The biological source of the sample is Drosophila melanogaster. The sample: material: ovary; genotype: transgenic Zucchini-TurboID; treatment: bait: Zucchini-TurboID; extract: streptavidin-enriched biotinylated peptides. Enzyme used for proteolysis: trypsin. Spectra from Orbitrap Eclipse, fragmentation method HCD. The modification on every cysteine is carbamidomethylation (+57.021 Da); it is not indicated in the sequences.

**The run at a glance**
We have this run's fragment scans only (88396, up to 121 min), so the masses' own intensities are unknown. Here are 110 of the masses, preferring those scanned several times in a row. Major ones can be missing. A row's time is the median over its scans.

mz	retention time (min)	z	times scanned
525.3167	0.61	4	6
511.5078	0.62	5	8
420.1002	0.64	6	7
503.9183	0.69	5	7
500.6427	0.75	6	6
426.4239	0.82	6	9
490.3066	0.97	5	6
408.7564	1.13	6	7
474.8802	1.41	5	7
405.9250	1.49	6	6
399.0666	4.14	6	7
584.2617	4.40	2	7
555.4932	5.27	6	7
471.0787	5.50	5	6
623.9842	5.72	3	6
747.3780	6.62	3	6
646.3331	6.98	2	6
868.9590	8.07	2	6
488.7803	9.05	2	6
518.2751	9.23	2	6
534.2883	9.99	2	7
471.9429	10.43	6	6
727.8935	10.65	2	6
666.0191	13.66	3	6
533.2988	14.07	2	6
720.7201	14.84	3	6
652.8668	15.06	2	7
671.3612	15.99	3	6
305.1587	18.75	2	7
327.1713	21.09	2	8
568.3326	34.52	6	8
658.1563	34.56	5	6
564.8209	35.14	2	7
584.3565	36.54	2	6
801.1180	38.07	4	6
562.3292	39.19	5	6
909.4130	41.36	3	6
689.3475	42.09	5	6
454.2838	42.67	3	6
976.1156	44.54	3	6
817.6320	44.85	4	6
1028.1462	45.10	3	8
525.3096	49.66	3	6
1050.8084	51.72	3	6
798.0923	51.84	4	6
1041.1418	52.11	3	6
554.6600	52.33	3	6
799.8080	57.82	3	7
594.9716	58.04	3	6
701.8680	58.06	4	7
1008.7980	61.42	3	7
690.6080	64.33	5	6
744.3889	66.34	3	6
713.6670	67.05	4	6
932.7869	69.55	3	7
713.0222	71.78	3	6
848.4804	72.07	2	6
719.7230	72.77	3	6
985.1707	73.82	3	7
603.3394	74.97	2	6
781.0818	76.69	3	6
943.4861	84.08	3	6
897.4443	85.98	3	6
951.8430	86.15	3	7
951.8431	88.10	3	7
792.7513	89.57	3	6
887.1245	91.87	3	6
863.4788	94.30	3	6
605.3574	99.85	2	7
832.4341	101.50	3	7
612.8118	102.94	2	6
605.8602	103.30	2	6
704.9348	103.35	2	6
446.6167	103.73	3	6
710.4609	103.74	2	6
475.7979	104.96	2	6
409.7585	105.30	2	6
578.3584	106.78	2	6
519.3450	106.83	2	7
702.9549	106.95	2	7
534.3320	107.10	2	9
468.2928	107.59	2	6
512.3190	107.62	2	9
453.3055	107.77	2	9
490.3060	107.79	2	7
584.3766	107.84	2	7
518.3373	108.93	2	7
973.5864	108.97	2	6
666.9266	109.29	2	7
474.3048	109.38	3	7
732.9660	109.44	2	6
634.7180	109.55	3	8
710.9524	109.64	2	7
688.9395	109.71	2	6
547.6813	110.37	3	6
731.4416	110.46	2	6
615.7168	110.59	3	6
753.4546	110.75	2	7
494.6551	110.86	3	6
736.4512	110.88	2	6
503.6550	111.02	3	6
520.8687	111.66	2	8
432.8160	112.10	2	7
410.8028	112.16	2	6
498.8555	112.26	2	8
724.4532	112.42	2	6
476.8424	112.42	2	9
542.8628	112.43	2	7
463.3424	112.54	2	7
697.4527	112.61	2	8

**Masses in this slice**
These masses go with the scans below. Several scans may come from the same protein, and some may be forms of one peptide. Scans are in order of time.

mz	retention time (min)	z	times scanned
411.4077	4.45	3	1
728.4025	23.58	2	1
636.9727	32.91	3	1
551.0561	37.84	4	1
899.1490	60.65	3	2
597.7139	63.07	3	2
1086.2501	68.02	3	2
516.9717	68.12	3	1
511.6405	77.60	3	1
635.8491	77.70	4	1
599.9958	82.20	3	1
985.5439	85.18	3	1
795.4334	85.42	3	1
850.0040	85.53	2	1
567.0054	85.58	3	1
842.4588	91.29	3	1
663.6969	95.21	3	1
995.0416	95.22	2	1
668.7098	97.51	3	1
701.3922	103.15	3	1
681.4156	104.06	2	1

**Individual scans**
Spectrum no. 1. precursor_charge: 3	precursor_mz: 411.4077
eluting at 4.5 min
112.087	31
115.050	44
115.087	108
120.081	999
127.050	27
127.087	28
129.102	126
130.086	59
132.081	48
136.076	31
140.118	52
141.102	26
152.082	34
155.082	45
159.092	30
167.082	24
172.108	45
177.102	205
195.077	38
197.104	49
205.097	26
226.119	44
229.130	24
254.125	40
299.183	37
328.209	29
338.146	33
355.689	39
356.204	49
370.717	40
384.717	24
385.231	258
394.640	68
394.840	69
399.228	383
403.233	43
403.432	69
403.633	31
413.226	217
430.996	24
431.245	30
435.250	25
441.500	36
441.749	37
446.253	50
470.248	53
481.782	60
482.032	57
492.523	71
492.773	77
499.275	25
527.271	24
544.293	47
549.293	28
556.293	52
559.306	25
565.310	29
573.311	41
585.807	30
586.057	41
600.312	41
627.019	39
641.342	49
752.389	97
Interpretation: unassigned

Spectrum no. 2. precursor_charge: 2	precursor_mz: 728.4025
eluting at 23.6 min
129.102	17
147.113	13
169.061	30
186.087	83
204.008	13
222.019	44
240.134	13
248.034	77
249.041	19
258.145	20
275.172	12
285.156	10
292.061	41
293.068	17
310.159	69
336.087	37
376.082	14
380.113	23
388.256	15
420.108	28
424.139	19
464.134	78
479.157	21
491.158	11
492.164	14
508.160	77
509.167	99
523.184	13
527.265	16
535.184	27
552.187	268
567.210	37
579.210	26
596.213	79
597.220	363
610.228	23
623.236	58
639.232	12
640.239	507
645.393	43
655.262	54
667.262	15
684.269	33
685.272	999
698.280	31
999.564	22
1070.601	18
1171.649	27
Interpretation: GQVTAK(+226.08)GSILQK (40%)
Source protein: Protein purity of essence (poe, Q9VLT5), if the peptide is right
Fragment ions:
- 129.102: y_1-H2O+
- 147.113: y_1+
- 169.061: b_2-NH3+
- 186.087: b_2+
- 258.145: y_2-NH3+
- 275.172: y_2+
- 285.156: b_3+
- 388.256: y_3+
- 645.393: y_6+
- 999.564: y_7+
- 1070.601: y_8+
- 1171.649: y_9+

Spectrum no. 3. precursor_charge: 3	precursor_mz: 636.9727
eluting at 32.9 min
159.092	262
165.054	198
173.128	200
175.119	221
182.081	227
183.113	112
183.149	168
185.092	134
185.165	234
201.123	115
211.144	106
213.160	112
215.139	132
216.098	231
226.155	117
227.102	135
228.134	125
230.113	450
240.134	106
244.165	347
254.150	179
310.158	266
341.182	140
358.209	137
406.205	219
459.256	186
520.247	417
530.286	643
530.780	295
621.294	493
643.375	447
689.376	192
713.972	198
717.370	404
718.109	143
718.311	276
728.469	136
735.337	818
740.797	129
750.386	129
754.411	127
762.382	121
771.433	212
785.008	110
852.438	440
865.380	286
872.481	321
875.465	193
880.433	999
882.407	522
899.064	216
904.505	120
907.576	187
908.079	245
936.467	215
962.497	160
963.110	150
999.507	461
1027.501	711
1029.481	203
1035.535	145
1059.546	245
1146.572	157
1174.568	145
Interpretation: GITRASMYFFNTNSSGR (99%)
Source protein: LD17001p (rdog, Q961D3)
Fragment ions:
- 175.119: y_1+
- 244.165: a_3+
- 254.150: b_3-H2O+
- 406.205: y_4+
- 520.247: y_5+
- 621.294: y_6+
- 689.376: a_7+
- 717.370: b_7+
- 718.311: y_7-NH3+
- 735.337: y_7+
- 852.438: a_8+
- 865.380: y_8-NH3+
- 880.433: b_8+
- 882.407: y_8+
- 999.507: a_9+
- 1027.501: b_9+
- 1029.481: y_9+
- 1146.572: a_10+
- 1174.568: b_10+
Likely interfering peptide: GTLIGHNGWVTQIATNPK [z=3] - y_3+ 358.209, y_4+ 459.256, y_6+ 643.375, b_8+ 750.386, y_7+ 771.433, y_8+ 872.481, b_9+ 936.467, b_10+ 1035.535

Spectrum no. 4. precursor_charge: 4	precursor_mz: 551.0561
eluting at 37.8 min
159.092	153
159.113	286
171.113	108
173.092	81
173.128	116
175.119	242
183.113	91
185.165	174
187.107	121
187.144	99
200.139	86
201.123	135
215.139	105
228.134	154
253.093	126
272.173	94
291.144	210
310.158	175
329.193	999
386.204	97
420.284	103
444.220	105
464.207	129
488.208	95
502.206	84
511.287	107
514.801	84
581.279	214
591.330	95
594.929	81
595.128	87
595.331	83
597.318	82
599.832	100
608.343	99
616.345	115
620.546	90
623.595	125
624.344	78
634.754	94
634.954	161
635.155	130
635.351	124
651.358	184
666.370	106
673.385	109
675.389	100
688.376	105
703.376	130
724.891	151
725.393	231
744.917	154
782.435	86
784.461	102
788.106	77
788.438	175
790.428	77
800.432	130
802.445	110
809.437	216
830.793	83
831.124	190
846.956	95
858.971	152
Interpretation: SVQAVVELK(+226.08)NRPALWHK (40%)
Source protein: Protein purity of essence (poe, Q9VLT5), if the peptide is right
Fragment ions:
- 159.092: Imm-W
- 159.113: a_2+
- 187.107: b_2+
- 386.204: b_4+
- 511.287: y_8++
- 688.376: y_9++
- 744.917: y_10++
- 800.432: y_11-H2O++
- 809.437: y_11++
- 858.971: y_12++

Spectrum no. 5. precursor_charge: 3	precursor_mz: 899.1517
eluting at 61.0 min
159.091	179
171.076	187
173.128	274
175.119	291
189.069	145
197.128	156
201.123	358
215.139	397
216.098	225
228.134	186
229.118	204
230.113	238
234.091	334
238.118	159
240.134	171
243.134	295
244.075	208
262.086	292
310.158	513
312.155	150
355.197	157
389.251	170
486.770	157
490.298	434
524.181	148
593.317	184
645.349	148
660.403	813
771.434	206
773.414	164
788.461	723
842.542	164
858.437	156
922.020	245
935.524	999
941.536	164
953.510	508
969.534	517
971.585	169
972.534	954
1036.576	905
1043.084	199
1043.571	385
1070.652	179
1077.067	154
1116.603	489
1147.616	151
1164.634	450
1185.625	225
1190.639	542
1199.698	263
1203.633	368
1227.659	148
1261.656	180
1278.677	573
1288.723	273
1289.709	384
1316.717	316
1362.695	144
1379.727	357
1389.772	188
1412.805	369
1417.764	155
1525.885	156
Interpretation: LESISRSPVFSLTNQTFQGLTTIR (99%)
Source protein: LD17001p (rdog, Q961D3)
Fragment ions:
- 173.128: int. SI-CO
- 175.119: y_1+
- 197.128: int. PV
- 201.123: int. SI
- 215.139: a_2+
- 216.098: int. TN
- 230.113: int. QT
- 243.134: b_2+
- 312.155: b_3-H2O+
- 389.251: y_3+
- 490.298: y_4+
- 593.317: b_11-H2O++
- 660.403: y_6+
- 771.434: y_7-NH3+
- 773.414: b_7+
- 788.461: y_7+
- 935.524: y_8+
- 941.536: a_9+
- 953.510: y_17-NH3++
- 969.534: b_9+
- 1036.576: y_9+
- 1116.603: b_10+
- 1147.616: y_10-NH3+
- 1164.634: y_10+
- 1185.625: b_11-H2O+
- 1203.633: b_11+
- 1261.656: y_11-NH3+
- 1278.677: y_11+
- 1288.723: a_12+
- 1316.717: b_12+
- 1362.695: y_12-NH3+
- 1379.727: y_12+
- 1389.772: a_13+
- 1417.764: b_13+
Likely interfering peptide: CTFDSLETSQINVEVELKNLAGVK [z=3] - b_2+ 262.086, b_4+ 524.181, y_8+ 842.542, y_9+ 971.585, y_10+ 1070.652, y_11+ 1199.698, y_13+ 1412.805, y_14+ 1525.885

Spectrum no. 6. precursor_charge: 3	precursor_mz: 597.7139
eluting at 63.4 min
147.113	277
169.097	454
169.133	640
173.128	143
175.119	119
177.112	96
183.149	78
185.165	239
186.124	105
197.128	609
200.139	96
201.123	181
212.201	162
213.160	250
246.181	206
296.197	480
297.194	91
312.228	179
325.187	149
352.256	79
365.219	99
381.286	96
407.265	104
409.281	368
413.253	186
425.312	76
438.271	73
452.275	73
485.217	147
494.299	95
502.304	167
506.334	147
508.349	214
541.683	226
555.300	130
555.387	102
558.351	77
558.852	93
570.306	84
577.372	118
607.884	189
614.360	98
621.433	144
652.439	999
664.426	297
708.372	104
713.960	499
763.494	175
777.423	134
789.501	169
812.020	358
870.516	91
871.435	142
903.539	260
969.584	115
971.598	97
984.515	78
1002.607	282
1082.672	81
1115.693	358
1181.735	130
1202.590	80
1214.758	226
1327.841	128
Interpretation: unassigned

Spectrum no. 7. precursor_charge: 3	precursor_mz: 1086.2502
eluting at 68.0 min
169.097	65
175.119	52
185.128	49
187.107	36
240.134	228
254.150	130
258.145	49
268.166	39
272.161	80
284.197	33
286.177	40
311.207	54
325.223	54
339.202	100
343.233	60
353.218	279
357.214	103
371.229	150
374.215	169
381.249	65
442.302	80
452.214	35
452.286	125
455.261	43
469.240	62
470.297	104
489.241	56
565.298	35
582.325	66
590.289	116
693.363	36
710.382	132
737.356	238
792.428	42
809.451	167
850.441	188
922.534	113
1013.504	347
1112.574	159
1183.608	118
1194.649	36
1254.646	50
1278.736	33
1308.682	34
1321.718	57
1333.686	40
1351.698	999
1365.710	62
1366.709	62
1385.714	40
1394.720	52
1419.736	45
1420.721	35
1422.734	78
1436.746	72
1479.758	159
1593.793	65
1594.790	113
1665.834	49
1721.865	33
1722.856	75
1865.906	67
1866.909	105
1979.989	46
Interpretation: LASVVPGTVNLQVLGSGANGAPAAVYLFTDQAR (99%)
Source protein: Ribonuclease Z, mitochondrial (RNaseZ, Q8MKW7)
Fragment ions:
- 169.097: int. AP
- 175.119: y_1+
- 185.128: b_2+
- 187.107: int. SV
- 240.134: int. APA
- 254.150: b_3-H2O+
- 258.145: int. ASV
- 268.166: int. SVV-H2O
- 272.161: b_3+
- 286.177: int. SVV
- 339.202: int. PAAV
- 343.233: a_4+
- 353.218: b_4-H2O+
- 357.214: int. ASVV
- 371.229: b_4+
- 374.215: y_3+
- 442.302: a_5+
- 452.286: b_5-H2O+
- 455.261: int. VNLQ
- 469.240: int. PGTVN
- 470.297: b_5+
- 489.241: y_4+
- 582.325: int. PGTVNL
- 590.289: y_5+
- 737.356: y_6+
- 850.441: y_7+
- 1013.504: y_8+
- 1112.574: y_9+
- 1183.608: y_10+
- 1254.646: y_11+
- 1278.736: b_13+
- 1308.682: y_26-NH3++
- 1333.686: y_12-H2O+
- 1351.698: y_12+
- 1385.714: y_28-NH3++
- 1422.734: y_13+
- 1479.758: y_14+
- 1593.793: y_15+
- 1594.790: y_15+ iso1
- 1721.865: y_17+
- 1865.906: y_19+
- 1866.909: y_19+ iso1

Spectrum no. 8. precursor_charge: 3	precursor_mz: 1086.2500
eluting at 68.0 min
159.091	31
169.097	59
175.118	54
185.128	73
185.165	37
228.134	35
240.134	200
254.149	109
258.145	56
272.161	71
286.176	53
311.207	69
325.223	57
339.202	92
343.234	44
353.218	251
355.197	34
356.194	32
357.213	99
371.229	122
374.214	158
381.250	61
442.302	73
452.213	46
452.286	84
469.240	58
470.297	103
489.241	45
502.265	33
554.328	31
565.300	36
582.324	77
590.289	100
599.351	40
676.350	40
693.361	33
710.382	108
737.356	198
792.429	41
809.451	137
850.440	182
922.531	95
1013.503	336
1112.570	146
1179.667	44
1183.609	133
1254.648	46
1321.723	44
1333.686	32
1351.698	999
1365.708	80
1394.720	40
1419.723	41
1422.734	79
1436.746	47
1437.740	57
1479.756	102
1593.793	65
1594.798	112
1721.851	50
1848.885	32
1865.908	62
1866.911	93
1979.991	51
The same precursor as scan 7 and at about the same time. Shared peaks include scan 7's y_10+, y_11+, y_12+, y_13+, y_14+, y_15+, y_17+ and y_19+.
Interpretation: LASVVPGTVNLQVLGSGANGAPAAVYLFTDQAR (99%)
Source protein: Ribonuclease Z, mitochondrial (RNaseZ, Q8MKW7)
Fragment ions:
- 169.097: int. AP
- 175.118: y_1+
- 185.128: b_2+
- 228.134: int. NL
- 240.134: int. APA
- 254.149: b_3-H2O+
- 258.145: int. ASV
- 272.161: b_3+
- 286.176: int. SVV
- 339.202: int. PAAV
- 343.234: a_4+
- 353.218: b_4-H2O+
- 355.197: int. VPGT
- 356.194: int. NLQ
- 357.213: int. ASVV
- 371.229: b_4+
- 374.214: y_3+
- 442.302: a_5+
- 452.286: b_5-H2O+
- 469.240: int. PGTVN
- 470.297: b_5+
- 489.241: y_4+
- 502.265: int. PAAVY
- 582.324: int. PGTVNL
- 590.289: y_5+
- 676.350: y_12++
- 737.356: y_6+
- 850.440: y_7+
- 1013.503: y_8+
- 1112.570: y_9+
- 1179.667: b_12+
- 1183.609: y_10+
- 1254.648: y_11+
- 1333.686: y_12-H2O+
- 1351.698: y_12+
- 1422.734: y_13+
- 1479.756: y_14+
- 1593.793: y_15+
- 1594.798: y_15+ iso1
- 1721.851: y_17+
- 1848.885: y_19-NH3+
- 1865.908: y_19+
- 1866.911: y_19+ iso1

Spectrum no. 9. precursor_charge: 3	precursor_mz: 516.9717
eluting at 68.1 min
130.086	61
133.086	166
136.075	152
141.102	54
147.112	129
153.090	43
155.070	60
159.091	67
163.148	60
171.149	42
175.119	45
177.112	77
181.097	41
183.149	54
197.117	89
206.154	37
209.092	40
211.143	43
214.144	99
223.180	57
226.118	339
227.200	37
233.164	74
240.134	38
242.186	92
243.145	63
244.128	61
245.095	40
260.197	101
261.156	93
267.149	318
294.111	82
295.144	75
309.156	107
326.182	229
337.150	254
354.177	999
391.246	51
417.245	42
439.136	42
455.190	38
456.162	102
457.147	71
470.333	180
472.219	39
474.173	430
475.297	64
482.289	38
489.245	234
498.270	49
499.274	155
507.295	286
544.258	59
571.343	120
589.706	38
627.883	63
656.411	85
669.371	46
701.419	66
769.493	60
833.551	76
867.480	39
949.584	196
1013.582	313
Interpretation: FFLKPM(+15.99)IWPLLK (99%)
Source protein: NADP-retinol dehydrogenase (CG2064-RA, C1C590)
Fragment ions:
- 130.086: y_1-NH3+
- 147.112: y_1+
- 159.091: Imm-W
- 242.186: y_2-H2O+
- 260.197: y_2+
- 267.149: a_2+
- 295.144: b_2+
- 470.333: y_4+
- 475.297: y_8-CH4SO++
- 507.295: y_8++
- 544.258: int. PM(+15.99)IW
- 571.343: y_9++
- 627.883: y_10++
- 656.411: y_5+
- 701.419: y_11++
- 769.493: y_6+
- 949.584: y_8-CH4SO+
- 1013.582: y_8+

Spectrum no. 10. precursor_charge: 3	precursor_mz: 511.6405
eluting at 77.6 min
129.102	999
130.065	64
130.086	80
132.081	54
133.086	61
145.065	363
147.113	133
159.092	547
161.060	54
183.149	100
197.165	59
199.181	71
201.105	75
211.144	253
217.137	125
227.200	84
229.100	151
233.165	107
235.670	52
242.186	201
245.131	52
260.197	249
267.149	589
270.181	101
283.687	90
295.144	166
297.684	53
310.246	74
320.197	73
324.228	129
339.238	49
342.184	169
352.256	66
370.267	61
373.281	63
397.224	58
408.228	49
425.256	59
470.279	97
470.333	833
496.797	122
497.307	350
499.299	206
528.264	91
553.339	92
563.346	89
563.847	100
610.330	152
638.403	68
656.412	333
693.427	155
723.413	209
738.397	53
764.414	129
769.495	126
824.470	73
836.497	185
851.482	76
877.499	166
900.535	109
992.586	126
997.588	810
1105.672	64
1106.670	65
Compared with scan 9, this peptide measures about 15.99 Da lighter. The peaks in common include that scan's b_2+, y_1+, y_2+, y_4+, y_5+ and y_6+. Shifted by that mass, divided by the ion's charge: scan 9's y_8+ to 997.588, y_8++ to 499.299, y_9++ to 563.346, y_11++ to 693.427.
Interpretation: FFLKPMIWPLLK (99%)
Source protein: NADP-retinol dehydrogenase (CG2064-RA, C1C590)
Fragment ions:
- 129.102: y_1-H2O+
- 130.086: y_1-NH3+
- 147.113: y_1+
- 159.092: Imm-W
- 183.149: int. PL-CO
- 201.105: int. PM-CO
- 211.144: int. PL
- 217.137: int. MI-CO
- 229.100: int. PM
- 235.670: y_4++
- 242.186: y_2-H2O+
- 245.131: int. MI
- 260.197: y_2+
- 267.149: a_2+
- 295.144: b_2+
- 320.197: y_5-NH3++
- 324.228: int. PLL
- 339.238: int. LKP
- 342.184: int. PMI
- 373.281: y_3+
- 397.224: int. IWP
- 408.228: b_3+
- 470.279: int. LKPM
- 470.333: y_4+
- 499.299: y_8++
- 528.264: int. PMIW
- 563.346: y_9++
- 563.847: y_9++ iso1
- 656.412: y_5+
- 693.427: y_11++
- 738.397: int. PMIWPL
- 764.414: b_6+
- 769.495: y_6+
- 877.499: b_7+
- 900.535: y_7+
- 997.588: y_8+

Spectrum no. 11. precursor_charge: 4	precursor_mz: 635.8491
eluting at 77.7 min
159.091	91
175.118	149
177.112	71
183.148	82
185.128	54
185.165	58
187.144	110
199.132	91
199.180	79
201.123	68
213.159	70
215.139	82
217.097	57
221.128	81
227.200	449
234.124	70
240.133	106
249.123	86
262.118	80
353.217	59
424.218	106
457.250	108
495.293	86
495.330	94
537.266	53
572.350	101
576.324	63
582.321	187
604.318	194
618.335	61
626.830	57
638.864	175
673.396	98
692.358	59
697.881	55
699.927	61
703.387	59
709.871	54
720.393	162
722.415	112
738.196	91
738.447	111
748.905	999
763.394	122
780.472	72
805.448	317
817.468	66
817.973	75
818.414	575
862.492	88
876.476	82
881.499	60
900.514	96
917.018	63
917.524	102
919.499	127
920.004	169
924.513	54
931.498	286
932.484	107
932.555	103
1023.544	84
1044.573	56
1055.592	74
Interpretation: RTAQFVDLLGYLTLSTRSITER (90%)
Source protein: Protein purity of essence (poe, Q9VLT5)
Fragment ions:
- 175.118: y_1+
- 187.144: int. LT-CO
- 201.123: int. LS
- 215.139: int. LT
- 457.250: b_4+
- 576.324: a_5+
- 582.321: y_10++
- 604.318: b_5+
- 638.864: y_11++
- 703.387: b_6+
- 720.393: y_12++
- 748.905: y_13++
- 805.448: y_14++
- 818.414: b_7+
- 919.499: y_16++
- 920.004: y_16++ iso1
- 931.498: b_8+
- 932.484: y_8-NH3+
- 1044.573: b_9+

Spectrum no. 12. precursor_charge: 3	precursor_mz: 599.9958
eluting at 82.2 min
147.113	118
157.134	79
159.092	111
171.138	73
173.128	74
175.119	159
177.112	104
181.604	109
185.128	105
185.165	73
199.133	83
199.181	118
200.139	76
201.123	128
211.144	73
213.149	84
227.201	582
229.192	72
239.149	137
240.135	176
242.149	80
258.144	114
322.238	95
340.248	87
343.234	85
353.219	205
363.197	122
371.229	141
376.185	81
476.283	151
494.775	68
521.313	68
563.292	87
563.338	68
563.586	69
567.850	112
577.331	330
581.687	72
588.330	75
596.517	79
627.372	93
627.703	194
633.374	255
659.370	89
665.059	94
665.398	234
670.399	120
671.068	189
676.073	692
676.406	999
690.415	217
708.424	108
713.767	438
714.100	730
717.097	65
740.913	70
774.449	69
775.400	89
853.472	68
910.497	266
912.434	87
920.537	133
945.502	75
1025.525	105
Interpretation: TAQFVDLLGYLTLSTR (99%)
Source protein: Protein purity of essence (poe, Q9VLT5)
Fragment ions:
- 175.119: y_1+
- 363.197: y_3+
- 476.283: y_4+
- 577.331: y_5+
- 690.415: y_6+
- 740.913: y_13-NH3++
- 775.400: b_7+
- 853.472: y_7+
- 910.497: y_8+
- 945.502: b_9+

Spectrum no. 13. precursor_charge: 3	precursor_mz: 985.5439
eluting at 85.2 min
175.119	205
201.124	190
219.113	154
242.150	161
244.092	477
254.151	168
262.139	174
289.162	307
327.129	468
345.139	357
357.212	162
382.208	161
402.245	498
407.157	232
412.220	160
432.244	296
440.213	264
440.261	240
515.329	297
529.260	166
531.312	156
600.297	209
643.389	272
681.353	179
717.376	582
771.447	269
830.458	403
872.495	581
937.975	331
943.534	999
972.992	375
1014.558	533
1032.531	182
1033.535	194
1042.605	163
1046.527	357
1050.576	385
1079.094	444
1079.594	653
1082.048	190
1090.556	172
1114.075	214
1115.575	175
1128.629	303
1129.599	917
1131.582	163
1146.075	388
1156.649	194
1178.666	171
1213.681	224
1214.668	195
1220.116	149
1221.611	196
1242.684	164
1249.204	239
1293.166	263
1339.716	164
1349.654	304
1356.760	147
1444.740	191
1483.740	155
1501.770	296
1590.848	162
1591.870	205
Interpretation: DQTLAAVVGPVGAGKSSFLNVLLGEVGIDK (99%)
Source protein: LD17001p (rdog, Q961D3)
Fragment ions:
- 242.150: int. AAV
- 244.092: b_2+
- 254.151: int. VGP
- 262.139: y_2+
- 327.129: b_3-H2O+
- 345.139: b_3+
- 357.212: y_3-H2O+
- 382.208: int. PVGAG
- 432.244: y_4+
- 440.213: b_4-H2O+
- 529.260: b_5+
- 531.312: y_5+
- 600.297: b_6+
- 681.353: b_7-H2O+
- 717.376: y_7+
- 830.458: y_8+
- 943.534: y_9+
- 1042.605: y_10+
- 1050.576: y_21++
- 1079.094: y_22++
- 1079.594: y_22++ iso1
- 1128.629: y_23++
- 1156.649: y_11+
- 1213.681: y_25++
- 1249.204: y_26++

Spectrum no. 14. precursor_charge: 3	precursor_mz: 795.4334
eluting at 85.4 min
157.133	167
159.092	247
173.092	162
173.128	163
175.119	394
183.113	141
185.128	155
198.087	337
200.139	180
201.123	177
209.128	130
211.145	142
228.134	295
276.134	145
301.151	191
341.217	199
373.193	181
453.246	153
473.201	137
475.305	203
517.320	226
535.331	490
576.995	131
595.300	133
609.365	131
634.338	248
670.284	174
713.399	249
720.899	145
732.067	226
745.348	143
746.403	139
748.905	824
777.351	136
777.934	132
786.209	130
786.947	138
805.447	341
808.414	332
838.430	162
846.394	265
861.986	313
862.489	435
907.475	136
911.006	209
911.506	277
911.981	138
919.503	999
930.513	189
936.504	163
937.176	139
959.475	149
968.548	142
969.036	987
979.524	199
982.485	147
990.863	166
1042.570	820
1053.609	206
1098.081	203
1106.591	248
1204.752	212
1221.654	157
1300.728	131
Against scan 11, the neutral mass is about 156.09 Da lighter. The peaks in common include that scan's y_1+, y_13++, y_14++ and y_16++.
Interpretation: TAQFVDLLGYLTLSTRSITER (99%)
Source protein: Protein purity of essence (poe, Q9VLT5)
Fragment ions:
- 173.092: b_2+
- 173.128: int. LS-CO
- 175.119: y_1+
- 183.113: int. LS-H2O
- 201.123: int. LS
- 276.134: int. QF
- 301.151: b_3+
- 748.905: y_13++
- 805.447: y_14++
- 861.986: y_15++
- 862.489: y_15++ iso1
- 919.503: y_16++
- 969.036: y_17++
- 1042.570: y_18++
- 1098.081: y_19-NH3++
- 1106.591: y_19++
- 1221.654: b_11+

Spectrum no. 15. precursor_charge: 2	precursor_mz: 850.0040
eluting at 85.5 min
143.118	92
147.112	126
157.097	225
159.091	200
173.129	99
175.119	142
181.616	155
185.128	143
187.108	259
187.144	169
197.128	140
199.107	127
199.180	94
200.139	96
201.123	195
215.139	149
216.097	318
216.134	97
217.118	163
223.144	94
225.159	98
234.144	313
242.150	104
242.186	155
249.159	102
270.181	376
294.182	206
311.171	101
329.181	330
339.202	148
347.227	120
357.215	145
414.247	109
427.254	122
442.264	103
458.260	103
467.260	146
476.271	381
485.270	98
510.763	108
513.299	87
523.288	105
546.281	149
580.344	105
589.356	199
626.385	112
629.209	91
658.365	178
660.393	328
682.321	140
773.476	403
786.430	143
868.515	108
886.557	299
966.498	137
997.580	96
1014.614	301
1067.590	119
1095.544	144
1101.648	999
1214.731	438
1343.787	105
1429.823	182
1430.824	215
Interpretation: GVLSQISQLLAIEISK (99%)
Source protein: Protein purity of essence (poe, Q9VLT5)
Fragment ions:
- 147.112: y_1+
- 157.097: b_2+
- 173.129: int. LS-CO
- 185.128: int. LA
- 201.123: int. LS
- 216.097: int. SQ
- 216.134: y_2-H2O+
- 217.118: y_2-NH3+
- 234.144: y_2+
- 242.150: int. QI
- 242.186: a_3+
- 270.181: b_3+
- 311.171: int. LSQ-H2O
- 329.181: int. LSQ
- 339.202: b_4-H2O+
- 347.227: y_3+
- 357.215: b_4+
- 427.254: int. LAIE
- 442.264: int. LSQI
- 458.260: y_4-H2O+
- 467.260: b_5-H2O+
- 476.271: y_4+
- 485.270: b_5+
- 580.344: b_6-H2O+
- 589.356: y_5+
- 660.393: y_6+
- 773.476: y_7+
- 886.557: y_8+
- 997.580: y_9-NH3+
- 1014.614: y_9+
- 1101.648: y_10+
- 1214.731: y_11+
- 1429.823: y_13+
- 1430.824: y_13+ iso1

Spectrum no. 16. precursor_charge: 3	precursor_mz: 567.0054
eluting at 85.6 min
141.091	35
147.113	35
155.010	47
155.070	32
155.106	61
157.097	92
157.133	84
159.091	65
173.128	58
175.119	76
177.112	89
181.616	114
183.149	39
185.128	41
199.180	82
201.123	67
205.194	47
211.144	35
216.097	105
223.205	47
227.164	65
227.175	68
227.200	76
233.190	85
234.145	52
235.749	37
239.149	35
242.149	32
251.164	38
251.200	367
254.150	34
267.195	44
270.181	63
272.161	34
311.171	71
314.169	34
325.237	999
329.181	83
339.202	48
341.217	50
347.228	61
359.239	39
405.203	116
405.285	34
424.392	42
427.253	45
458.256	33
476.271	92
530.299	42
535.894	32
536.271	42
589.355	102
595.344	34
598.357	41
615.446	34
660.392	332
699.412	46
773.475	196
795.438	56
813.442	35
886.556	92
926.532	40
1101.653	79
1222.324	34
Same neutral mass as scan 15, at another charge and at about the same time. Shared peaks include that scan's y_2+, y_3+, y_4+, y_5+, y_6+, y_7+, y_8+ and y_10+.
Interpretation: GVLSQISQLLAIEISK (99%)
Source protein: Protein purity of essence (poe, Q9VLT5)
Fragment ions:
- 147.113: y_1+
- 157.097: b_2+
- 234.145: y_2+
- 270.181: b_3+
- 311.171: int. LSQ-H2O
- 314.169: int. AIE
- 329.181: int. LSQ
- 339.202: b_4-H2O+
- 347.228: y_3+
- 427.253: int. LAIE
- 458.256: y_4-H2O+
- 476.271: y_4+
- 589.355: y_5+
- 598.357: b_6+
- 660.392: y_6+
- 773.475: y_7+
- 795.438: b_8-H2O+
- 813.442: b_8+
- 886.556: y_8+
- 926.532: b_9+
- 1101.653: y_10+

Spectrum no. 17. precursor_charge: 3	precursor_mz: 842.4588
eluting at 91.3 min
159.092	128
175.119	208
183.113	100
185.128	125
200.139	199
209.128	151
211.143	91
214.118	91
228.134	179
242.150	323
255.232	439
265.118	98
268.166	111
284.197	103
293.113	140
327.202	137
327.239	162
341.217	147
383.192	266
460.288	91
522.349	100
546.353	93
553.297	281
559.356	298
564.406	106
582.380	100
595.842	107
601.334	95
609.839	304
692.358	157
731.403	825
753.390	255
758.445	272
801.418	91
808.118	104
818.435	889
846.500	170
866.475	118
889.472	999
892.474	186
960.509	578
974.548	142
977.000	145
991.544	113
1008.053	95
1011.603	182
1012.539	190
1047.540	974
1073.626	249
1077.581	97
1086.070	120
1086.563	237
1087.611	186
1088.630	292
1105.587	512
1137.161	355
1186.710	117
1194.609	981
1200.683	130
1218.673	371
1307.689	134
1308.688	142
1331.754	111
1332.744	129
Interpretation: YETKGLSIVNLLFSAASGDVTALR (99%)
Source protein: glutaminase (Gls, Q1RL13)
Fragment ions:
- 175.119: y_1+
- 185.128: int. AL
- 200.139: int. NL-CO
- 214.118: int. VN
- 228.134: int. NL
- 265.118: a_2+
- 293.113: b_2+
- 327.202: int. IVN
- 341.217: int. NLL
- 460.288: y_4+
- 553.297: b_10++
- 559.356: y_5+
- 609.839: b_11++
- 692.358: b_6+
- 731.403: y_7+
- 818.435: y_8+
- 889.472: y_9+
- 892.474: b_8+
- 960.509: y_10+
- 991.544: b_9+
- 1047.540: y_11+
- 1105.587: b_10+
- 1194.609: y_12+
- 1218.673: b_11+
- 1307.689: y_13+
- 1308.688: y_13+ iso1
- 1331.754: b_12+

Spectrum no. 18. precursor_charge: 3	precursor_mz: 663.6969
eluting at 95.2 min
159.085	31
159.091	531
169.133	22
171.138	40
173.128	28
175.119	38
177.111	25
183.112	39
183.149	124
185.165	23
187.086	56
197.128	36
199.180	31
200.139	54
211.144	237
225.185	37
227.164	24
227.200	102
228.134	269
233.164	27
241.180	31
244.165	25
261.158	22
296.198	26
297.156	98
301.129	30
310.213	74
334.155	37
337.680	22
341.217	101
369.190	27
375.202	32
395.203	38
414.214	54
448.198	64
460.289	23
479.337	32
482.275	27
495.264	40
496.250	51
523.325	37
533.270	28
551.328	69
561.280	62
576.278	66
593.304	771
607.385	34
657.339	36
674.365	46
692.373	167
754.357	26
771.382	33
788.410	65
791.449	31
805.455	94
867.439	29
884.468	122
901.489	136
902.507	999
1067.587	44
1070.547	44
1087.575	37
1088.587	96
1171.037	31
Interpretation: LNIFWNLWPLVPTYGR (99%)
Source protein: Protein purity of essence (poe, Q9VLT5)
Fragment ions:
- 159.091: Imm-W
- 169.133: int. VP-CO
- 175.119: y_1+
- 183.149: int. PL-CO
- 197.128: int. VP
- 200.139: a_2+
- 211.144: int. PL
- 228.134: b_2+
- 233.164: int. IF-CO
- 261.158: int. IF
- 297.156: y_5++
- 301.129: int. WN
- 310.213: int. PLV
- 334.155: int. FW
- 337.680: y_6-H2O++
- 341.217: b_3+
- 375.202: int. NIF
- 395.203: y_3+
- 414.214: int. WNL
- 448.198: int. FWN
- 496.250: y_4+
- 561.280: int. NIFW
- 576.278: y_5-NH3+
- 593.304: y_5+
- 657.339: b_5-NH3+
- 674.365: b_5+
- 692.373: y_6+
- 771.382: b_6-NH3+
- 788.410: b_6+
- 805.455: y_7+
- 884.468: b_7-NH3+
- 901.489: b_7+
- 902.507: y_8+
- 1070.547: b_8-NH3+
- 1087.575: b_8+
- 1088.587: y_9+

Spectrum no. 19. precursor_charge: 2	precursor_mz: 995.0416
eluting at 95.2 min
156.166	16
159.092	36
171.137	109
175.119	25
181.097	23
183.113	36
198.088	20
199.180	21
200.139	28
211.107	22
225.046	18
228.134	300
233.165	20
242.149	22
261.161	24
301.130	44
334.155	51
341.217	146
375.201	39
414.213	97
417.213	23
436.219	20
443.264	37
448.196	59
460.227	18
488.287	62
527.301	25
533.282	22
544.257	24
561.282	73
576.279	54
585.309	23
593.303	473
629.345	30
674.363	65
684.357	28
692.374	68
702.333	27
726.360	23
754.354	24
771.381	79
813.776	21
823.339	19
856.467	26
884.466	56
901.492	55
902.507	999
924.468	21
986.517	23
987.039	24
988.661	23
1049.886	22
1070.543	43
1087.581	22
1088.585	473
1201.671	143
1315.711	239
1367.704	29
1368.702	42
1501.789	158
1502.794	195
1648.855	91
The same neutral mass as scan 18, in a different charge state and at about the same time. Recurring here: that scan's b_3+, b_5+, b_7+, y_1+, y_5+, y_6+, y_8+ and y_9+.
Interpretation: LNIFWNLWPLVPTYGR (99%)
Source protein: Protein purity of essence (poe, Q9VLT5)
Fragment ions:
- 159.092: Imm-W
- 175.119: y_1+
- 200.139: a_2+
- 211.107: b_2-NH3+
- 228.134: b_2+
- 233.165: int. IF-CO
- 261.161: int. IF
- 301.130: int. WN
- 334.155: int. FW
- 341.217: b_3+
- 375.201: int. NIF
- 414.213: int. WNL
- 448.196: int. FWN
- 488.287: b_4+
- 561.282: int. NIFW
- 576.279: y_5-NH3+
- 593.303: y_5+
- 674.363: b_5+
- 692.374: y_6+
- 771.381: b_6-NH3+
- 884.466: b_7-NH3+
- 901.492: b_7+
- 902.507: y_8+
- 986.517: precursor-NH3++
- 1070.543: b_8-NH3+
- 1088.585: y_9+
- 1201.671: y_10+
- 1315.711: y_11+
- 1501.789: y_12+
- 1502.794: y_12+ iso1
- 1648.855: y_13+

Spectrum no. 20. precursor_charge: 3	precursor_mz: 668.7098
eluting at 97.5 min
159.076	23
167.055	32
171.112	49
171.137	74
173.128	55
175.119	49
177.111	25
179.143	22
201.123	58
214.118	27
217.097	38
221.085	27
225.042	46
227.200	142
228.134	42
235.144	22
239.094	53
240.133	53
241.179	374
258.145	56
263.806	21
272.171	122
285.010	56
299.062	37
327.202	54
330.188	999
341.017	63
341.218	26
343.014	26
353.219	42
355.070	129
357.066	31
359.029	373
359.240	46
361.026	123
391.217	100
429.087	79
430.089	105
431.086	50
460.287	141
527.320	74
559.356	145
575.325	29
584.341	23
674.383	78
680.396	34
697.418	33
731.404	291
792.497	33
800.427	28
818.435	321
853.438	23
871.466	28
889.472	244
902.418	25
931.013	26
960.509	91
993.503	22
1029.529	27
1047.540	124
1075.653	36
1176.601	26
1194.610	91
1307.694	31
Against scan 17, this peptide measures about 521.25 Da lighter. The peaks in common include that scan's y_5+, y_7+, y_8+, y_9+, y_10+, y_11+, y_12+ and y_13+. Moved by the same mass: that scan's b_6+ to 171.112 (b_2+ here), b_10+ to 584.341 (b_6+ here), b_11+ to 697.418 (b_7+ here).
Interpretation: GLSIVNLLFSAASGDVTALR (99%)
Source protein: glutaminase (Gls, Q1RL13)
Fragment ions:
- 171.112: b_2+
- 175.119: y_1+
- 240.133: b_3-H2O+
- 258.145: b_3+
- 327.202: int. IVN
- 341.218: int. NLL
- 353.219: b_4-H2O+
- 359.240: y_3+
- 460.287: y_4+
- 559.356: y_5+
- 584.341: b_6+
- 674.383: y_6+
- 680.396: b_7-NH3+
- 697.418: b_7+
- 731.404: y_7+
- 792.497: b_8-H2O+
- 800.427: y_8-H2O+
- 818.435: y_8+
- 871.466: y_9-H2O+
- 889.472: y_9+
- 960.509: y_10+
- 1029.529: y_11-H2O+
- 1047.540: y_11+
- 1176.601: y_12-H2O+
- 1194.610: y_12+
- 1307.694: y_13+

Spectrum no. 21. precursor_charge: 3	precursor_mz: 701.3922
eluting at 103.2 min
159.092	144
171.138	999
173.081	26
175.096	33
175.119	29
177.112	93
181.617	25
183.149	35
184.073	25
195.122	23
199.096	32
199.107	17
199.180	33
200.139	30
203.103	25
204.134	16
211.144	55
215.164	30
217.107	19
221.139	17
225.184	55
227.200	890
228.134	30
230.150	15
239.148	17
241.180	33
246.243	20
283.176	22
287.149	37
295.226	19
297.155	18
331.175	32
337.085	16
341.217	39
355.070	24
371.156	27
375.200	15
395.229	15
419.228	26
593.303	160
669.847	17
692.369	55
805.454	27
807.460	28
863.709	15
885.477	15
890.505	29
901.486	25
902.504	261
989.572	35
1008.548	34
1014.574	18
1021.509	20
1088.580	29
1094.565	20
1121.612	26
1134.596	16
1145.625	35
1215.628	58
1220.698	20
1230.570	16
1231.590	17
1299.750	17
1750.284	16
Compared with scan 18, this peptide measures about 113.09 Da heavier. The peaks in common include scan 18's y_1+, y_5+, y_5++, y_6+, y_7+, y_8+ and y_9+. Shifted by that mass: scan 18's b_2+ to 341.217 (b_3+ here), b_6+ to 901.486 (b_7+ here), b_7+ to 1014.574 (b_8+ here).
Interpretation: LLNIFWNLWPLVPTYGR (99%)
Source protein: Protein purity of essence (poe, Q9VLT5)
Fragment ions:
- 159.092: Imm-W
- 175.119: y_1+
- 199.180: a_2+
- 297.155: y_5++
- 341.217: b_3+
- 375.200: int. NIF
- 593.303: y_5+
- 692.369: y_6+
- 805.454: y_7+
- 885.477: y_8-NH3+
- 901.486: b_7+
- 902.504: y_8+
- 1014.574: b_8+
- 1088.580: y_9+

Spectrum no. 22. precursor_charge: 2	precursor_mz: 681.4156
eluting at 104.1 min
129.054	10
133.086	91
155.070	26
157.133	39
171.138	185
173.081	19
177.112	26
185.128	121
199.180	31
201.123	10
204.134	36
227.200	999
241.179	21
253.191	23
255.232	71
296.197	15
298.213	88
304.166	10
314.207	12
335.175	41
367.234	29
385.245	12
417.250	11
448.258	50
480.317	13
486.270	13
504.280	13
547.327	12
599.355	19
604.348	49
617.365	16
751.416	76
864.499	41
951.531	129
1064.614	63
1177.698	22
Interpretation: LALLSLFGVLMGK (99%)
Source protein: Protein purity of essence (poe, Q9VLT5)
Fragment ions:
- 157.133: a_2+
- 185.128: b_2+
- 204.134: y_2+
- 296.197: int. LLS-H2O
- 298.213: b_3+
- 304.166: int. FGV
- 314.207: int. LLS
- 335.175: y_3+
- 385.245: int. ALLS
- 417.250: int. LFGV
- 448.258: y_4+
- 480.317: b_5-H2O+
- 547.327: y_5+
- 604.348: y_6+
- 751.416: y_7+
- 864.499: y_8+
- 951.531: y_9+
- 1064.614: y_10+
- 1177.698: y_11+

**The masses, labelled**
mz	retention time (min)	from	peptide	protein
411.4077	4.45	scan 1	unknown	-
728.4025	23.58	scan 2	GQVTAK(+226.08)GSILQK (only a guess)	poe, if the peptide is right
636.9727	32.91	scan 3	GITRASMYFFNTNSSGR	rdog
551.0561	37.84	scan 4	SVQAVVELK(+226.08)NRPALWHK (only a guess)	poe, if the peptide is right
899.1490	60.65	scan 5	LESISRSPVFSLTNQTFQGLTTIR	rdog
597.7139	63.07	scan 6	unknown	-
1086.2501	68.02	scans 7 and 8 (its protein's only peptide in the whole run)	LASVVPGTVNLQVLGSGANGAPAAVYLFTDQAR	RNaseZ (rests on one peptide)
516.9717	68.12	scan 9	FFLKPM(+15.99)IWPLLK	NADP-retinol dehydrogenase (C1C590)
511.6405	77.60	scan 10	FFLKPMIWPLLK	NADP-retinol dehydrogenase (C1C590)
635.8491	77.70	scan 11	RTAQFVDLLGYLTLSTRSITER	poe
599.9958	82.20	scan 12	TAQFVDLLGYLTLSTR	poe
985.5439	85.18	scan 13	DQTLAAVVGPVGAGKSSFLNVLLGEVGIDK	rdog
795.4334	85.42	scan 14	TAQFVDLLGYLTLSTRSITER	poe
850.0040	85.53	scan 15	GVLSQISQLLAIEISK	poe
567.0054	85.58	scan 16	GVLSQISQLLAIEISK	poe
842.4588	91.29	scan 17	YETKGLSIVNLLFSAASGDVTALR	Gls
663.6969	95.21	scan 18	LNIFWNLWPLVPTYGR	poe
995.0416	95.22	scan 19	LNIFWNLWPLVPTYGR	poe
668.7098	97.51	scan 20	GLSIVNLLFSAASGDVTALR	Gls
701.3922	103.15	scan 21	LLNIFWNLWPLVPTYGR	poe
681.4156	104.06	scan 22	LALLSLFGVLMGK	poe

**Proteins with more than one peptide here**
- Scans 3, 5 and 13: 3 peptides of LD17001p (rdog, Q961D3). These scans cover residues 477-506, 859-875 and 947-970 of its 1374 residues.
- Scans 11, 12, 14, 15, 16, 18, 19, 21 and 22: 7 peptides of Protein purity of essence (poe, Q9VLT5). These scans cover residues 3183-3195, 3580-3618 and 4330-4345 of its 5322 residues. Scans 2 and 4 may belong here too.
- Scans 17 and 20: 2 peptides of glutaminase (Gls, Q1RL13). These scans cover residues 530-553 of its 775 residues.